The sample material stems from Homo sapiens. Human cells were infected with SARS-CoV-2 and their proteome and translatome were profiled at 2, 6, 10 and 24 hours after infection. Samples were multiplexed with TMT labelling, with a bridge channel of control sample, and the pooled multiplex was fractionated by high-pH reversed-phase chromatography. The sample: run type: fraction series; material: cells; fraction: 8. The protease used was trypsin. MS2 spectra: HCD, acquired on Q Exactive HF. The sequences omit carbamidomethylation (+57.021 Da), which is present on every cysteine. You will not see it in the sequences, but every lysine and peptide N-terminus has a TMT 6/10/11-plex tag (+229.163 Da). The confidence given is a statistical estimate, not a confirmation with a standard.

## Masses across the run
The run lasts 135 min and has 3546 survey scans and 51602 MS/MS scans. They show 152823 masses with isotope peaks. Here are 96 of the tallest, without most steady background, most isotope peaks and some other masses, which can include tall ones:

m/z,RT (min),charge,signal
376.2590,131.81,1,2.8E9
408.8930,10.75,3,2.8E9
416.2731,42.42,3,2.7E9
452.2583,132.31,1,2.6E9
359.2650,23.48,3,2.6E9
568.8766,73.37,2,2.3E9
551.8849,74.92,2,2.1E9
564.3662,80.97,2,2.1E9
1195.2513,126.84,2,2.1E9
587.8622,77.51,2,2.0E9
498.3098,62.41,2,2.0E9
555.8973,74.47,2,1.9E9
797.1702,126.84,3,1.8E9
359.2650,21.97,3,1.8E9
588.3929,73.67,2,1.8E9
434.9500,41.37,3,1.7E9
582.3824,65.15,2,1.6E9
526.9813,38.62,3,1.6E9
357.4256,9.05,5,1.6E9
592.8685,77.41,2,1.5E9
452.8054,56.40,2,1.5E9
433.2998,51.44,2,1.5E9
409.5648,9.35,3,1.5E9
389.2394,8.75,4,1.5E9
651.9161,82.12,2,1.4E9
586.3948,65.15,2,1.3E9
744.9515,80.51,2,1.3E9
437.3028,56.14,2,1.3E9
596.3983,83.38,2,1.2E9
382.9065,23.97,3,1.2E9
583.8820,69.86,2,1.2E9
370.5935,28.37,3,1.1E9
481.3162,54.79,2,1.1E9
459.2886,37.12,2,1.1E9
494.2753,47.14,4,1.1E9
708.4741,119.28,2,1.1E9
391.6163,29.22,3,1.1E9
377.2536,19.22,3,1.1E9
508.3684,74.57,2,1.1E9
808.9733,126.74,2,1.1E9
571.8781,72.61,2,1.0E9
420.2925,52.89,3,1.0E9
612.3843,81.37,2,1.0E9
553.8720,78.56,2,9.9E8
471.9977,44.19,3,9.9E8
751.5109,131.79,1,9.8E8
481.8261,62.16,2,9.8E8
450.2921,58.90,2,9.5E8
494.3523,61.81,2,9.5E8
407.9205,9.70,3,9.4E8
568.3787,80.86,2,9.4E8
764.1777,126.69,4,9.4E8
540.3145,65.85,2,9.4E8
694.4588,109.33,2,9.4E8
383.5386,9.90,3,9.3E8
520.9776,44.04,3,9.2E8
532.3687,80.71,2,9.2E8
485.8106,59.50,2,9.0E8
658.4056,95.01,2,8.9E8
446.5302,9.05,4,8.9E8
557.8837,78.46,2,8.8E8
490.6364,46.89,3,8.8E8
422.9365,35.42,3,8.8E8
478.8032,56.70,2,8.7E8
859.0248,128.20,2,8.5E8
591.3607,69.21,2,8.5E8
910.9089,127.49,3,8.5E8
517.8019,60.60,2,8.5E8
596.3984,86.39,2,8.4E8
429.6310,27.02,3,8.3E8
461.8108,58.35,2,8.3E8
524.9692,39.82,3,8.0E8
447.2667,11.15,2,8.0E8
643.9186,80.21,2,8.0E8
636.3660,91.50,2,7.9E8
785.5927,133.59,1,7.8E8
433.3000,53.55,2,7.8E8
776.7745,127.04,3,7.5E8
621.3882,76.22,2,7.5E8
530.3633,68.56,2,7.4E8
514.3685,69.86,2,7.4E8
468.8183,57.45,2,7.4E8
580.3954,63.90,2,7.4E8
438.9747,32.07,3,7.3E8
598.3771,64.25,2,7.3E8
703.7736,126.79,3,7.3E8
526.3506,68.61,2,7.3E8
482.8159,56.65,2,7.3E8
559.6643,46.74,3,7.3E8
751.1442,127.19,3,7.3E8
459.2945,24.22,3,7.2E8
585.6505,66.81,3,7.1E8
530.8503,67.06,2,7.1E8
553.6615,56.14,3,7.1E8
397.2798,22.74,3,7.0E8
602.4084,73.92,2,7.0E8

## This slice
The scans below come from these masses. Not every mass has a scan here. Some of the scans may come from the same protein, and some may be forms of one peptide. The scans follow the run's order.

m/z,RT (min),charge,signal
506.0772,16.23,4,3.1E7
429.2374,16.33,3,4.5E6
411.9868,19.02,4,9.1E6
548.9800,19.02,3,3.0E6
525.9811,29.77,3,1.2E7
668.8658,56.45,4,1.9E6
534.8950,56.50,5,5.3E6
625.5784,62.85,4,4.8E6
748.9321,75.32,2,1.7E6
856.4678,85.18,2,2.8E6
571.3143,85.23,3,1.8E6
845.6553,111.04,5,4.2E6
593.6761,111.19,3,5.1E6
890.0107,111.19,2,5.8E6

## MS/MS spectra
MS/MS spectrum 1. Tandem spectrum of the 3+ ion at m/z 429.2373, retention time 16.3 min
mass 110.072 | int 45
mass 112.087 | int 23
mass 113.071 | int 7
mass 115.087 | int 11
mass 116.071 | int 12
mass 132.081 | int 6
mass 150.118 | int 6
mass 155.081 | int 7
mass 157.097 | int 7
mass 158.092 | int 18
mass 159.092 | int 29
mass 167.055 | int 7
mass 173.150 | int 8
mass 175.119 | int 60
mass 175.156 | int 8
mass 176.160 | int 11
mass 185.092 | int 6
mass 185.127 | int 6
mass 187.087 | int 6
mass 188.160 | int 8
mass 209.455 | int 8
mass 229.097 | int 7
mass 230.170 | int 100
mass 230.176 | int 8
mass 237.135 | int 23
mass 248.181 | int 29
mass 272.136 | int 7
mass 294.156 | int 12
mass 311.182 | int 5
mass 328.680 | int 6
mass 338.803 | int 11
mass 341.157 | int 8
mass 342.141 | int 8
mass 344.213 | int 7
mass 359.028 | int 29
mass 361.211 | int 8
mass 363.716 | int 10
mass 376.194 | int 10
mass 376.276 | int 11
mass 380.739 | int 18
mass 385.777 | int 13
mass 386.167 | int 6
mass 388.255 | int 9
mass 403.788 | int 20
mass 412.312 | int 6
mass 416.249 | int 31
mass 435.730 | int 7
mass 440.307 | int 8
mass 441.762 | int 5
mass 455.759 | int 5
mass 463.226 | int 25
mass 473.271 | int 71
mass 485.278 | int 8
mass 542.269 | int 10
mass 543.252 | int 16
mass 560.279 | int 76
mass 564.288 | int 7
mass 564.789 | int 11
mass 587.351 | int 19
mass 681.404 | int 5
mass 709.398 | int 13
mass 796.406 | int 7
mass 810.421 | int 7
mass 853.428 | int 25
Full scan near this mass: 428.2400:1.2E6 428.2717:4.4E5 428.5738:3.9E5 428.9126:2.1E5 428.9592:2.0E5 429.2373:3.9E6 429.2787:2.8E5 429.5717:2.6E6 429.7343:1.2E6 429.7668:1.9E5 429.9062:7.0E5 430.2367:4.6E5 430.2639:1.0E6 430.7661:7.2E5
Annotation:
175.119	y1
376.194	y3
463.226	y4
560.279	y5
435.730	y8++
416.249	b1
473.271	b2
363.716	b4++
455.759	b6++
158.092	y1-NH3
272.136	y2-NH3
542.269	y5-H2O
543.252	y5-NH3
796.406	y7-NH3
853.428	y8-NH3
709.398	b4-NH3
388.255	a1
155.081	int(GP)
157.097	int(PS-CO)
185.092	int(PS)
311.182	int(GPR)
386.167	int(PSSN)
112.087	immonium R-NH3
159.092	immonium W
230.170	tag ion
Candidate: WGPRPSSNR
Probability: 99%
Protein: Protein PRRC2C (PRRC2C, Q9Y520)

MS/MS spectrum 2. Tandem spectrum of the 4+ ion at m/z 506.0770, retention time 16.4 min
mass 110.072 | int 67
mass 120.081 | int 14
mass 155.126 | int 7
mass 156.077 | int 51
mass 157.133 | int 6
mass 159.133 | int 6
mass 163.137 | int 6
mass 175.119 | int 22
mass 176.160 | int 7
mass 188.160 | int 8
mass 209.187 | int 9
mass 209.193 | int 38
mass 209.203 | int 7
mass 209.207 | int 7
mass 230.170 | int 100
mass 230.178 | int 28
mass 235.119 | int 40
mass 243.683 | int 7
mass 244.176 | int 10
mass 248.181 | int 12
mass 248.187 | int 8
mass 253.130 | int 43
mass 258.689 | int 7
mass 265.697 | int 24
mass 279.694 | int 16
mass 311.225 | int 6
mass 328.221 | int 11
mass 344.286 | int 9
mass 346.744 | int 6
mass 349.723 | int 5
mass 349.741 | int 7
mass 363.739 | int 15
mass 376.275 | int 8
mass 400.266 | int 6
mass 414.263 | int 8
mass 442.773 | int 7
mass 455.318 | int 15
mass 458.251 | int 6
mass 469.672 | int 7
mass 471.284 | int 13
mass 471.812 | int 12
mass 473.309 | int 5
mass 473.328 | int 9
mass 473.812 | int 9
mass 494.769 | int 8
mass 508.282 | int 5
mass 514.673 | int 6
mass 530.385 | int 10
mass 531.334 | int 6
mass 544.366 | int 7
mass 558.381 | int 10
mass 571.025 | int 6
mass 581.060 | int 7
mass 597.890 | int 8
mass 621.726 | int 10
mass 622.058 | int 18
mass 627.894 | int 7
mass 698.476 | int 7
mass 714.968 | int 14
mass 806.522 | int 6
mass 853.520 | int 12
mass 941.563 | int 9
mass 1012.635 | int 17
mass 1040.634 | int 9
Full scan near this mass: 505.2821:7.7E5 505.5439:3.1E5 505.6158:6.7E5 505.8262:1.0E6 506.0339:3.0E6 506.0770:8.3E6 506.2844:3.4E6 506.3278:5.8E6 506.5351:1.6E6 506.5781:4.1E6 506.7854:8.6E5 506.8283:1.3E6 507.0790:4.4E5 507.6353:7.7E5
Annotation: no assignments
Candidate: no reliable match

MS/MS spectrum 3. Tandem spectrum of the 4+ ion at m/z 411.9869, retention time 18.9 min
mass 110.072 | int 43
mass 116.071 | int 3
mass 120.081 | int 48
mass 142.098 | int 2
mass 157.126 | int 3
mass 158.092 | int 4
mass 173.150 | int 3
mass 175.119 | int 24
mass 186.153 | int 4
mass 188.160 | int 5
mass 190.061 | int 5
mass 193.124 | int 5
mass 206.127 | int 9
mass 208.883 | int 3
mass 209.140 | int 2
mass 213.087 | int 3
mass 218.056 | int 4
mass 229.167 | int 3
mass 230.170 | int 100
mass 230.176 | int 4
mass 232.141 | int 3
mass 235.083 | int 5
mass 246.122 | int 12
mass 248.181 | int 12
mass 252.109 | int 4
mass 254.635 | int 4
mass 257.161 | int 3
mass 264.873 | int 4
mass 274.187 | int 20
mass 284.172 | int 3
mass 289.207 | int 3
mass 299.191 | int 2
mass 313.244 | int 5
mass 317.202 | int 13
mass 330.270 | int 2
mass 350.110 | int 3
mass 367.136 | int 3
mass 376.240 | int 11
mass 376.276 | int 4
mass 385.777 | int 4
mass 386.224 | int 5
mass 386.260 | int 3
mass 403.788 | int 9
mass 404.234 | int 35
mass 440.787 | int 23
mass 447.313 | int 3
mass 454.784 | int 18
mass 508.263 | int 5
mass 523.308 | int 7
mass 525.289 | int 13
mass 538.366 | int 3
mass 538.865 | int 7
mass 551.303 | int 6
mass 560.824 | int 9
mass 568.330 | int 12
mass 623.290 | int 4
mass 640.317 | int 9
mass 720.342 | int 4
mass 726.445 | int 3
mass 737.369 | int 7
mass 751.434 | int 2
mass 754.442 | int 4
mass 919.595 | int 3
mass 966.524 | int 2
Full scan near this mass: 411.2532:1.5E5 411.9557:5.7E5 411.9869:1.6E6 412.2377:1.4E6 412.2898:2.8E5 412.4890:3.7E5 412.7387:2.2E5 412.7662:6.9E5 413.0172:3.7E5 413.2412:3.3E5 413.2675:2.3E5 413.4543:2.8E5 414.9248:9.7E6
Annotation:
175.119	y1
274.187	y2
206.127	y3++
525.289	y4
640.317	y5
737.369	y6
317.202	b1
404.234	b2
551.303	b3
454.784	b4++
560.824	b6++
158.092	y1-NH3
257.161	y2-NH3
508.263	y4-NH3
254.635	y4-NH3++
623.290	y5-NH3
720.342	y6-NH3
386.224	b2-H2O
289.207	a1
376.240	a2
523.308	a3
213.087	int(PD)
252.109	int(NH)
367.136	int(DNH)
110.072	immonium H
120.081	immonium F
230.170	tag ion
Candidate: SSFKPDNHVR
Probability: 99%
Protein: Protein PRRC2C (PRRC2C, Q9Y520)

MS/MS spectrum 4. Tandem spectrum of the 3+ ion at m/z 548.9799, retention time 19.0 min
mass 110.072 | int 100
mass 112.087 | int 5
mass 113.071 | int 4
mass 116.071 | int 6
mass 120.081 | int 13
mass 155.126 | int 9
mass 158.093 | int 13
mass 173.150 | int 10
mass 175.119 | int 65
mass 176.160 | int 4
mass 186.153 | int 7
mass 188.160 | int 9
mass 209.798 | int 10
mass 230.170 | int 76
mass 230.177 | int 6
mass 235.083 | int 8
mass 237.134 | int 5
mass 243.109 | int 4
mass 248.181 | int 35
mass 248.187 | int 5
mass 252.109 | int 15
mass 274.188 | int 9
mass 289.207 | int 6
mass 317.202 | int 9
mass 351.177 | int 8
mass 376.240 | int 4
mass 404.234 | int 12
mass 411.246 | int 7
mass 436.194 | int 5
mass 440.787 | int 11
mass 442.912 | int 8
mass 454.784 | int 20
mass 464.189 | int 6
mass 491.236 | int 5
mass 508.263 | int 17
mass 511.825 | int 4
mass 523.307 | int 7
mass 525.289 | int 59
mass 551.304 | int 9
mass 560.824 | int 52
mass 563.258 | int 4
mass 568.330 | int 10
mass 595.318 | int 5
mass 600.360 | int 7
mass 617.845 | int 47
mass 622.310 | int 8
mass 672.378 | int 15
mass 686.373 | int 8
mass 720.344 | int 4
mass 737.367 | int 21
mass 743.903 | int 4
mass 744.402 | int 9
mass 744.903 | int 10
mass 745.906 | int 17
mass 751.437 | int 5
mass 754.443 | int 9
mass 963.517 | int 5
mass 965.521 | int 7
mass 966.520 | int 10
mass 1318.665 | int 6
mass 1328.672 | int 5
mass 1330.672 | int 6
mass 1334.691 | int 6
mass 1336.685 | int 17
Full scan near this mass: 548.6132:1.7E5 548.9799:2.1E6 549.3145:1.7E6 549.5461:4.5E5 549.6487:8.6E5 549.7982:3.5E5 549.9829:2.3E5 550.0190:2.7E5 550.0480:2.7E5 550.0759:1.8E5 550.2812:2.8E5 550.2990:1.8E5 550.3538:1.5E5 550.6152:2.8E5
The same neutral mass as scan 3, at another charge and at about the same time. The peaks in common include scan 3's b2, b3, b4++, b6++, y1, y2, y4 and y6.
Annotation:
175.119	y1
274.188	y2
411.246	y3
525.289	y4
737.367	y6
317.202	b1
404.234	b2
551.304	b3
454.784	b4++
560.824	b6++
617.845	b7++
686.373	b8++
158.093	y1-NH3
508.263	y4-NH3
622.310	y5-H2O
720.344	y6-NH3
289.207	a1
376.240	a2
523.307	a3
237.134	int(HV)
252.109	int(NH)
351.177	int(NHV)
464.189	int(PDNH)
563.258	int(PDNHV)
110.072	immonium H
112.087	immonium R-NH3
120.081	immonium F
230.170	tag ion
Candidate: SSFKPDNHVR
Probability: 99%
Protein: Protein PRRC2C (PRRC2C, Q9Y520)

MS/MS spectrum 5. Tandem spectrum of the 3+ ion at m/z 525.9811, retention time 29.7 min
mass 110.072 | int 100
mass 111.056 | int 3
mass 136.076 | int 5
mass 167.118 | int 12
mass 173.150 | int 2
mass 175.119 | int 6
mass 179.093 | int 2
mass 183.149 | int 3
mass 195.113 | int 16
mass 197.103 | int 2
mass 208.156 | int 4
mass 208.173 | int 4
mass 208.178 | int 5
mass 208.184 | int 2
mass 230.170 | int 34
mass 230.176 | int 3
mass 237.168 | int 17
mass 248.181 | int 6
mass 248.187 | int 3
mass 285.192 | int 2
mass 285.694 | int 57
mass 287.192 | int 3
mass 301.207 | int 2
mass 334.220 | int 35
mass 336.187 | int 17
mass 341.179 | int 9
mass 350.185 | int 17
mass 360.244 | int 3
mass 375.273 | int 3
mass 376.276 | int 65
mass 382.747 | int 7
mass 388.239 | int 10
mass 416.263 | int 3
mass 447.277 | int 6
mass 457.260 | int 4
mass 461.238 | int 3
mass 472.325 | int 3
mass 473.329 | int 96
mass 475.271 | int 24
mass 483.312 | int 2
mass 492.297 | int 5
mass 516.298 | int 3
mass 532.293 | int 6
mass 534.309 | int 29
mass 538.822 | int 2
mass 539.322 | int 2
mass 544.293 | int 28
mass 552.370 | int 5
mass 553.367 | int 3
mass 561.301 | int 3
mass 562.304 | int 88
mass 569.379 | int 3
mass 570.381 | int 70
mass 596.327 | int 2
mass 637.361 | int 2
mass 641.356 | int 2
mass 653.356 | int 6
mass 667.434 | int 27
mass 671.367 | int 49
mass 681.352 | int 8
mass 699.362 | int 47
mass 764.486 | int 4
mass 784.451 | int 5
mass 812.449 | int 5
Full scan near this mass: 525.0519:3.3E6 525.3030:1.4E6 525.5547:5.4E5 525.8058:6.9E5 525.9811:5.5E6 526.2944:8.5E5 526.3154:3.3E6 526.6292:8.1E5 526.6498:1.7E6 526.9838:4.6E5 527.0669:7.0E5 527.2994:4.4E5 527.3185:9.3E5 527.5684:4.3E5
Annotation:
376.276	y1
473.329	y2
237.168	y2++
570.381	y3
285.694	y3++
667.434	y4
334.220	y4++
764.486	y5
382.747	y5++
287.192	b1
388.239	b2
475.271	b3
562.304	b4
699.362	b5
350.185	b5++
812.449	b6
552.370	y3-H2O
457.260	b3-H2O
544.293	b4-H2O
681.352	b5-H2O
341.179	b5-H2O++
360.244	a2
447.277	a3
534.309	a4
671.367	a5
784.451	a6
167.118	int(PP-CO)
195.113	int(PP)
110.072	immonium H
230.170	tag ion
Candidate: GTSSHLPPPPK
Probability: 99%
Protein: Protein PRRC2C (PRRC2C, Q9Y520)

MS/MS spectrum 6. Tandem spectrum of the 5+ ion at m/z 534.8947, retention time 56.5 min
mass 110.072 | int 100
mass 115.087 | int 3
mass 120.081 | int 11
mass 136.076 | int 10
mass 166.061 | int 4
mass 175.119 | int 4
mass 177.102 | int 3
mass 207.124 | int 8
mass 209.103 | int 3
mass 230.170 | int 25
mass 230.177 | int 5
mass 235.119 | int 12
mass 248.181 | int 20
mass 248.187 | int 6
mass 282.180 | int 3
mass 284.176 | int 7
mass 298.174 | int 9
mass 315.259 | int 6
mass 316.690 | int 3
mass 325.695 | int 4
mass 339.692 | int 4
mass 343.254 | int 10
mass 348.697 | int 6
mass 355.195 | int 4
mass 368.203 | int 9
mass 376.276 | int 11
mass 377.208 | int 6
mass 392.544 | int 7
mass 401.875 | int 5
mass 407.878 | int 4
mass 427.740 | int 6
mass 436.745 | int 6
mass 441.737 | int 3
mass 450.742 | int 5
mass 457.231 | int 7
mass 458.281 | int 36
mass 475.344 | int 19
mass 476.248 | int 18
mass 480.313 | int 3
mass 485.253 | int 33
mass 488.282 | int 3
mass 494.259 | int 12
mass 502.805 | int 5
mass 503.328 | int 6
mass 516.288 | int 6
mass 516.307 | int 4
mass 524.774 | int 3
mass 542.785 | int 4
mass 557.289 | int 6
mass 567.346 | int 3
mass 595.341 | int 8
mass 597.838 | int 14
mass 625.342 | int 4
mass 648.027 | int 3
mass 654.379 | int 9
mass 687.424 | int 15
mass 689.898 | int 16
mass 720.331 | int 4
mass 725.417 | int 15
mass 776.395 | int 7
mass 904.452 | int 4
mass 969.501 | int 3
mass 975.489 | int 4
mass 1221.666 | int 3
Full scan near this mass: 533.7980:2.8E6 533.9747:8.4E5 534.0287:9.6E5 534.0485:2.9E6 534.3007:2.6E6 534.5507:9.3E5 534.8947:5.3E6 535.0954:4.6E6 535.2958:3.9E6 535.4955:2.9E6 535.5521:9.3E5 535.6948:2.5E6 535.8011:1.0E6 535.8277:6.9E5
Annotation:
376.276	y1
475.344	y2
687.424	y4
516.307	y7++
597.838	y8++
654.379	y9++
689.898	y10++
725.417	y11++
343.254	b1
458.281	b2
595.341	b3
298.174	b3++
348.697	b4++
377.208	b5++
450.742	b6++
494.259	b7++
542.785	b8++
407.878	b9+++
339.692	b4-H2O++
368.203	b5-H2O++
441.737	b6-H2O++
969.501	b7-H2O
485.253	b7-H2O++
315.259	a1
567.346	a3
207.124	int(PH-CO)
209.103	int(HA)
235.119	int(PH)
110.072	immonium H
120.081	immonium F
136.076	immonium Y
230.170	tag ion
Candidate: IDHTGFSPHAAIYSTRPDVK
Probability: 99%
Protein: Gamma-adducin (ADD3, Q9UEY8)

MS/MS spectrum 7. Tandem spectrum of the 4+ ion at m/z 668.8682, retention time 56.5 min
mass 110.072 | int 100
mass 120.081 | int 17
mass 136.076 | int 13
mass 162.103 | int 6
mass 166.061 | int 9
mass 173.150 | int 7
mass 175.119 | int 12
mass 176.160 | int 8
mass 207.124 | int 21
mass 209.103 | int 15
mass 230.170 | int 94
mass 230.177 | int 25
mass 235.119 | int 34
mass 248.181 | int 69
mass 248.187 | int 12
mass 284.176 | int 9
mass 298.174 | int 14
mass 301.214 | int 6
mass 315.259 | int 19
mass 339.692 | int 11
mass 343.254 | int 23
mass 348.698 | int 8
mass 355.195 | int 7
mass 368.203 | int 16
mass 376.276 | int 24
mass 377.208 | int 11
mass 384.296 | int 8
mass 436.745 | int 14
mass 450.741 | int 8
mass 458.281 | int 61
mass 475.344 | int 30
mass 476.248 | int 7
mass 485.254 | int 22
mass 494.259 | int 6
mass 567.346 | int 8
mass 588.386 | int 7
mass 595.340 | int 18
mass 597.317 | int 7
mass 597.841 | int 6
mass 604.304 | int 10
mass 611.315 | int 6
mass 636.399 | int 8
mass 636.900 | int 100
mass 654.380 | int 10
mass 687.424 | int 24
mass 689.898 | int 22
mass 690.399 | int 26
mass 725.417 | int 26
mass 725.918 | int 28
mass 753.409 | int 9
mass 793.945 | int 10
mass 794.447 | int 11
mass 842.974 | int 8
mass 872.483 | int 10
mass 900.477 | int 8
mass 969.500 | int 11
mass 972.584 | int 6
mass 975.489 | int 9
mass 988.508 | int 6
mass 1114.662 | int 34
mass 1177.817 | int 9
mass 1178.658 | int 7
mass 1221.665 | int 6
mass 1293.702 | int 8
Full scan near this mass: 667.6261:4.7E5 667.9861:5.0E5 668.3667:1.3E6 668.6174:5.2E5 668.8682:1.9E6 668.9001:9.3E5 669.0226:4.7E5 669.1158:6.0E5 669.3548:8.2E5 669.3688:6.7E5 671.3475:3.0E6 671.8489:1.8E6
Annotation:
376.276	y1
475.344	y2
687.424	y4
597.841	y8++
654.380	y9++
689.898	y10++
725.417	y11++
793.945	y12++
343.254	b1
458.281	b2
595.340	b3
298.174	b3++
348.698	b4++
753.409	b5
377.208	b5++
900.477	b6
450.741	b6++
494.259	b7++
611.315	b9++
339.692	b4-H2O++
368.203	b5-H2O++
969.500	b7-H2O
485.254	b7-H2O++
315.259	a1
567.346	a3
872.483	a6
207.124	int(PH-CO)
209.103	int(HA)
235.119	int(PH)
110.072	immonium H
120.081	immonium F
136.076	immonium Y
230.170	tag ion
690.399	y10++ isotope
725.918	y11++ isotope
794.447	y12++ isotope
Candidate: IDHTGFSPHAAIYSTRPDVK picked at isotope +2
Probability: 99%
Protein: Gamma-adducin (ADD3, Q9UEY8)

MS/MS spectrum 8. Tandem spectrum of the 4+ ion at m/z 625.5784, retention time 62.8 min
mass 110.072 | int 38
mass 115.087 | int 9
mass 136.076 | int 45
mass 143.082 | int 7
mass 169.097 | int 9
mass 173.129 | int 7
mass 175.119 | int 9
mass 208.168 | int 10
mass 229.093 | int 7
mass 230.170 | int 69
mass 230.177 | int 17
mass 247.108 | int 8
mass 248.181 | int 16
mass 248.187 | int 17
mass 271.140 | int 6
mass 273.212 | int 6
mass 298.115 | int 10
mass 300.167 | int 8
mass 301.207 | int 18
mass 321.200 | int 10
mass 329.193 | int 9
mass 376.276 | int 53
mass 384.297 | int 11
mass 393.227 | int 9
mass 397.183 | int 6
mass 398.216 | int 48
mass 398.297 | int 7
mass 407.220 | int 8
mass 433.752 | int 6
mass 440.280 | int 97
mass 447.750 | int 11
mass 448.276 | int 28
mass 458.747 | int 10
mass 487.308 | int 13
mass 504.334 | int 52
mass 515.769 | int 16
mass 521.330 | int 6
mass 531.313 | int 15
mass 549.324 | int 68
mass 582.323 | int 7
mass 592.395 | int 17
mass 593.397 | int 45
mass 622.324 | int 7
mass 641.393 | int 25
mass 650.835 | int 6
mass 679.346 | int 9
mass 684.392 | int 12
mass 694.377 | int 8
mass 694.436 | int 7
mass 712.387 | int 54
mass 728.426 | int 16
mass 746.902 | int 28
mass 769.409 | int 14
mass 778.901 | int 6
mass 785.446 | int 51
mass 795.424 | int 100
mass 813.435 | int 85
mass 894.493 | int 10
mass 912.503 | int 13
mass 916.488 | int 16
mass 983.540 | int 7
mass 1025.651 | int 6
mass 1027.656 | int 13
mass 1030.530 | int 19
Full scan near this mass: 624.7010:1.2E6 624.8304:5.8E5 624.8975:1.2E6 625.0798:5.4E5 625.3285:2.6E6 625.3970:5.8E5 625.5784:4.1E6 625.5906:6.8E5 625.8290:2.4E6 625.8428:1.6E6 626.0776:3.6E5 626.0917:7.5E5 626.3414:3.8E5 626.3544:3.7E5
Annotation:
376.276	y1
504.334	y2
641.393	y3
321.200	y3++
728.426	y4
785.446	y5
393.227	y5++
916.488	y6
458.747	y6++
1030.530	y7
515.769	y7++
622.324	y10++
650.835	y11++
679.346	y12++
301.207	b1
448.276	b2
549.324	b3
712.387	b4
813.435	b5
912.503	b6
983.540	b7
487.308	y2-NH3
531.313	b3-H2O
694.377	b4-H2O
795.424	b5-H2O
894.493	b6-H2O
273.212	a1
521.330	a3
684.392	a4
115.087	int(AA-CO)
143.082	int(AA)
229.093	int(GGGG)
271.140	int(GVN)
110.072	immonium H
136.076	immonium Y
230.170	tag ion
Candidate: AFTYTVAASGGGGVNMGSHQK picked at isotope +1
Probability: 99%
Protein: Gamma-adducin (ADD3, Q9UEY8)

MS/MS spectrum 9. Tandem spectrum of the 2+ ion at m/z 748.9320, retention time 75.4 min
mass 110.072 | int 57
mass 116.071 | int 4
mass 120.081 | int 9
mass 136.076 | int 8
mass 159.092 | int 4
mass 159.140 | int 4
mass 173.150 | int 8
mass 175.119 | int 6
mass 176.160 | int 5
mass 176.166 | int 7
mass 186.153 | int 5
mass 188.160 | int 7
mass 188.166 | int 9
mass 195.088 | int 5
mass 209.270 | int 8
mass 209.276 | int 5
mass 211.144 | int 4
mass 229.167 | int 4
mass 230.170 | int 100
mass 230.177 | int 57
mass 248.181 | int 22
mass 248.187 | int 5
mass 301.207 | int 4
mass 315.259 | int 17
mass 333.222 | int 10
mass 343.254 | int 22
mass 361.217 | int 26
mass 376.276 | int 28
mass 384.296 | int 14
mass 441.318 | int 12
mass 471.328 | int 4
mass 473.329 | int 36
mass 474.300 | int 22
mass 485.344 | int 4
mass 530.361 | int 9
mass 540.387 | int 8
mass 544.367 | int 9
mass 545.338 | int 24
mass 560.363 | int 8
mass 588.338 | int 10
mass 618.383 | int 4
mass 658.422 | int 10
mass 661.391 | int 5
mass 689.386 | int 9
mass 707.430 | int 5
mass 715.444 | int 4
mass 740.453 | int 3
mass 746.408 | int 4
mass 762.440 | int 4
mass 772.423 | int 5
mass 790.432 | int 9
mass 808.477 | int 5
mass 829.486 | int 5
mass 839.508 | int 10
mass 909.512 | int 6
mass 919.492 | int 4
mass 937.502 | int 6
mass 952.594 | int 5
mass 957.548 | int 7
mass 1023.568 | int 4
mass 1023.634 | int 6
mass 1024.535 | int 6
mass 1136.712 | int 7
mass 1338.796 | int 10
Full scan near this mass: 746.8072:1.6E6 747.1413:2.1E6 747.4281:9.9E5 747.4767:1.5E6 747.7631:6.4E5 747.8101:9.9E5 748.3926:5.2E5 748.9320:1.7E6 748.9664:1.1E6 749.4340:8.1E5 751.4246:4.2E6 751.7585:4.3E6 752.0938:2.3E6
Annotation:
376.276	y1
473.329	y2
560.363	y3
707.430	y4
808.477	y5
1023.568	y7
343.254	b1
474.300	b2
588.338	b3
689.386	b4
790.432	b5
937.502	b6
1024.535	b7
772.423	b5-H2O
919.492	b6-H2O
315.259	a1
661.391	a4
762.440	a5
909.512	a6
120.081	immonium F
230.170	tag ion
Candidate: LMNTTFSPK
Probability: 99%
Protein: Rho GTPase-activating protein 42 (ARHGAP42, A6NI28)

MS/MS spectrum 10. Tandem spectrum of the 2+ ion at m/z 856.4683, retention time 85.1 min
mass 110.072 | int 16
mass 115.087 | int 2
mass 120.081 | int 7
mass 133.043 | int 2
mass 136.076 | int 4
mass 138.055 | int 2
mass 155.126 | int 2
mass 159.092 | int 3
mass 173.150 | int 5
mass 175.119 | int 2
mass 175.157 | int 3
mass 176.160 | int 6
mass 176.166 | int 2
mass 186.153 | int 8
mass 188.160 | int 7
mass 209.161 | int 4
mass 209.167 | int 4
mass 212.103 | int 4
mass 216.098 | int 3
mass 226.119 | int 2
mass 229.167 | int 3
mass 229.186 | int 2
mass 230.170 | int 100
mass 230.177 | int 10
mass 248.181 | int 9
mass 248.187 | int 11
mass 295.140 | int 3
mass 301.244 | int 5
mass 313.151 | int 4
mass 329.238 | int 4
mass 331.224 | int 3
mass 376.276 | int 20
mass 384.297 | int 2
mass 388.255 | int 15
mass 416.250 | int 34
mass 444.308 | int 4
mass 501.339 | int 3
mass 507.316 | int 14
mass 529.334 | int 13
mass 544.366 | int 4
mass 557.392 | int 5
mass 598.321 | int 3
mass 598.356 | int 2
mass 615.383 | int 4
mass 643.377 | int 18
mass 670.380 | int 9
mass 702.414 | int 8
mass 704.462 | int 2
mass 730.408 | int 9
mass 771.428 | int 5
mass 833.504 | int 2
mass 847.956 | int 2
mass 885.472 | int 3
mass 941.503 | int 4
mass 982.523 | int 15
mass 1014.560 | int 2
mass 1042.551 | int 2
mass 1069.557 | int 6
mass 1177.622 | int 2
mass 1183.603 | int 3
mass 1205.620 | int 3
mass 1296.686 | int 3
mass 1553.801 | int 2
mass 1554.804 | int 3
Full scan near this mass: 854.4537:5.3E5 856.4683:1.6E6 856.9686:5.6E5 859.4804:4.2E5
Annotation:
376.276	y1
507.316	y2
670.380	y3
771.428	y4
885.472	y5
982.523	y6
1069.557	y7
1183.603	y8
1296.686	y9
416.250	b1
529.334	b2
643.377	b3
730.408	b4
941.503	b6
1042.551	b7
1205.620	b8
388.255	a1
501.339	a2
615.383	a3
702.414	a4
1014.560	a7
1177.622	a8
847.956	parent-NH3++
212.103	int(PN)
216.098	int(NT)
295.140	int(PNT-H2O)
313.151	int(PNT)
136.076	immonium Y
159.092	immonium W
230.170	tag ion
Candidate: WLNSPNTYMK
Probability: 99%
Protein: Gamma-adducin (ADD3, Q9UEY8)

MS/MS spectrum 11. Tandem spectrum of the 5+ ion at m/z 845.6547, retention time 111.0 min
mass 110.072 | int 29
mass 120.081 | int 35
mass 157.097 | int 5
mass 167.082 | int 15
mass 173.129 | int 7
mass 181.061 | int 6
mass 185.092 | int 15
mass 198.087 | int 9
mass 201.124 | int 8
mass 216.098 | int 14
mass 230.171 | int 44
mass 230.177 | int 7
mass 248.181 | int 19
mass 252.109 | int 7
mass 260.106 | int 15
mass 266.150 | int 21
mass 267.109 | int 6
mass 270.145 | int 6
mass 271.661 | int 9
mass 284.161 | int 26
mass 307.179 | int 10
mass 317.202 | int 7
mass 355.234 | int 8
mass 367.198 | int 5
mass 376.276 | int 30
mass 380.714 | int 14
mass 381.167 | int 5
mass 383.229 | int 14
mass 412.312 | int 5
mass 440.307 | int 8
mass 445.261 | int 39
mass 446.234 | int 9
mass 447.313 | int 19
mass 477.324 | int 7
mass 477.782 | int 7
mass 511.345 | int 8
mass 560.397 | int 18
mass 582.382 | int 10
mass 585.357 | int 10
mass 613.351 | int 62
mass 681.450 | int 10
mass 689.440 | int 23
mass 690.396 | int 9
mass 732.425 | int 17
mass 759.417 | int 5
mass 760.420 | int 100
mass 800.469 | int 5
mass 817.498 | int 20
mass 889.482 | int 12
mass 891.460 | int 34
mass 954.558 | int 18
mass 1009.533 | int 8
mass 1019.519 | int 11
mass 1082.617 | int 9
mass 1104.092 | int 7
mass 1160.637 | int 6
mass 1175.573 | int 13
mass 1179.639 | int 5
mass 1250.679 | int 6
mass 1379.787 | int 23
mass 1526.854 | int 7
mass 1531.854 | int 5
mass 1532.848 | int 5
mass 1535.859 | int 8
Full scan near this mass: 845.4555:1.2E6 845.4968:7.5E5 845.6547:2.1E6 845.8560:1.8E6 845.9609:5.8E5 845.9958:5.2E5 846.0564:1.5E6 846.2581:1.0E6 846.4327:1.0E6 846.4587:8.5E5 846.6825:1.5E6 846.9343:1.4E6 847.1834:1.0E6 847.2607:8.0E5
Annotation:
376.276	y1
447.313	y2
560.397	y3
689.440	y4
817.498	y5
954.558	y6
477.782	y6++
1082.617	y7
1379.787	y10
690.396	y10++
1526.854	y11
889.482	y13++
1104.092	y18++
1160.637	y19++
317.202	b1
445.261	b2
613.351	b4
760.420	b5
891.460	b6
1019.519	b7
800.469	y5-NH3
1175.573	b9-H2O
585.357	a4
732.425	a5
157.097	int(PS-CO)
167.082	int(PS-H2O)
173.129	int(SL-CO)
185.092	int(PS)
198.087	int(QS-H2O)
201.124	int(SL)
216.098	int(QS)
252.109	int(HN)
260.106	int(MQ)
266.150	int(PSV-H2O)
284.161	int(PSV)
383.229	int(PSVV)
110.072	immonium H
120.081	immonium F
230.171	tag ion
Candidate: SQPAFMQSSLSQPSVVLSGTAIHNFPTVQHQELAK picked at isotope +1
Probability: 99%
Protein: Protein PRRC2C (PRRC2C, Q9Y520)

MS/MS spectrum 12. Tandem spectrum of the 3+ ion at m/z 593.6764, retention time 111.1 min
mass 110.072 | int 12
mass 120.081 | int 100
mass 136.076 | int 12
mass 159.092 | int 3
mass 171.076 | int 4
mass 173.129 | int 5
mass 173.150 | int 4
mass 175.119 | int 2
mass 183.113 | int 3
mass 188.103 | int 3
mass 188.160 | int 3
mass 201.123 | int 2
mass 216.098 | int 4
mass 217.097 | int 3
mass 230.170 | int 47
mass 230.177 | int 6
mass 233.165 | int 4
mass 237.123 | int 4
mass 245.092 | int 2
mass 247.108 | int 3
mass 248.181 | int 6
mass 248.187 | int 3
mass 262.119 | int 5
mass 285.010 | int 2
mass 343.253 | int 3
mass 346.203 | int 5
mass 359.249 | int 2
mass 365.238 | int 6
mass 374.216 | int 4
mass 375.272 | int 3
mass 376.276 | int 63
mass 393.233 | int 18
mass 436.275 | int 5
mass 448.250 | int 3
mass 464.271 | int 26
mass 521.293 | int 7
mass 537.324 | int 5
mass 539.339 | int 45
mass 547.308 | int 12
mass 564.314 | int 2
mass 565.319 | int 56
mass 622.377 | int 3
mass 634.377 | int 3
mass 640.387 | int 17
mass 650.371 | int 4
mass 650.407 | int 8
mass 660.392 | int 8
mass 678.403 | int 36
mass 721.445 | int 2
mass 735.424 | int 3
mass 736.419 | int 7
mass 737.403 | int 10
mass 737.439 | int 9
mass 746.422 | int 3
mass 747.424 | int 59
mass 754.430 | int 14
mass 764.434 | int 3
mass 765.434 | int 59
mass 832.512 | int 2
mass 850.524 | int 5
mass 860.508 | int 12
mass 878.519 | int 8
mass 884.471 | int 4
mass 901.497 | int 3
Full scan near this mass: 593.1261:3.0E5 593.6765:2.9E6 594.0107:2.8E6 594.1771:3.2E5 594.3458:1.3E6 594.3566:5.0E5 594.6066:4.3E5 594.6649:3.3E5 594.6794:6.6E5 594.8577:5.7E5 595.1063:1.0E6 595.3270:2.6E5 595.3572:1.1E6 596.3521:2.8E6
Annotation:
376.276	y1
539.339	y2
640.387	y3
754.430	y4
901.497	y5
393.233	b1
464.271	b2
565.319	b3
678.403	b4
765.434	b5
878.519	b6
359.249	y1-NH3
622.377	y3-H2O
736.419	y4-H2O
737.403	y4-NH3
884.471	y5-NH3
547.308	b3-H2O
660.392	b4-H2O
747.424	b5-H2O
860.508	b6-H2O
365.238	a1
436.275	a2
537.324	a3
650.407	a4
737.439	a5
850.524	a6
173.129	int(LS-CO)
183.113	int(LS-H2O)
188.103	int(NT-CO)
201.123	int(LS)
216.098	int(NT)
262.119	int(FN)
120.081	immonium F
136.076	immonium Y
230.170	tag ion
Candidate: YATLSLFNTYK
Probability: 99%
Protein: Protein PRRC2C (PRRC2C, Q9Y520)

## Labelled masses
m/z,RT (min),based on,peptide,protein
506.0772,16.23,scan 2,unlabelled,-
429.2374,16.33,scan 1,WGPRPSSNR,PRRC2C
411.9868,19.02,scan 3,SSFKPDNHVR,PRRC2C
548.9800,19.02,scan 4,SSFKPDNHVR,PRRC2C
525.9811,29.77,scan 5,GTSSHLPPPPK,PRRC2C
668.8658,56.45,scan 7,IDHTGFSPHAAIYSTRPDVK picked at isotope +2,ADD3
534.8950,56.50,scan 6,IDHTGFSPHAAIYSTRPDVK,ADD3
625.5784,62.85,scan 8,AFTYTVAASGGGGVNMGSHQK picked at isotope +1,ADD3
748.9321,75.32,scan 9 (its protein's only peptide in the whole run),LMNTTFSPK,ARHGAP42 (rests on one peptide)
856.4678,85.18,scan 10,WLNSPNTYMK,ADD3
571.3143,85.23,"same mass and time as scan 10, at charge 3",WLNSPNTYMK,ADD3
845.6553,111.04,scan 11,SQPAFMQSSLSQPSVVLSGTAIHNFPTVQHQELAK picked at isotope +1,PRRC2C
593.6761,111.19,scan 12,YATLSLFNTYK,PRRC2C
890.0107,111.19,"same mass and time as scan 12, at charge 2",YATLSLFNTYK,PRRC2C

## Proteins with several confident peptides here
- Scans 1, 3, 4, 5, 11 and 12: 5 peptides of Protein PRRC2C (PRRC2C, Q9Y520). These scans cover residues 17-27, 401-411, 993-1001, 1303-1312 and 2469-2503 of its 2896 residues.
- Scans 6, 7, 8 and 10: 3 peptides of Gamma-adducin (ADD3, Q9UEY8). These scans cover residues 208-227, 343-363 and 439-448 of its 706 residues.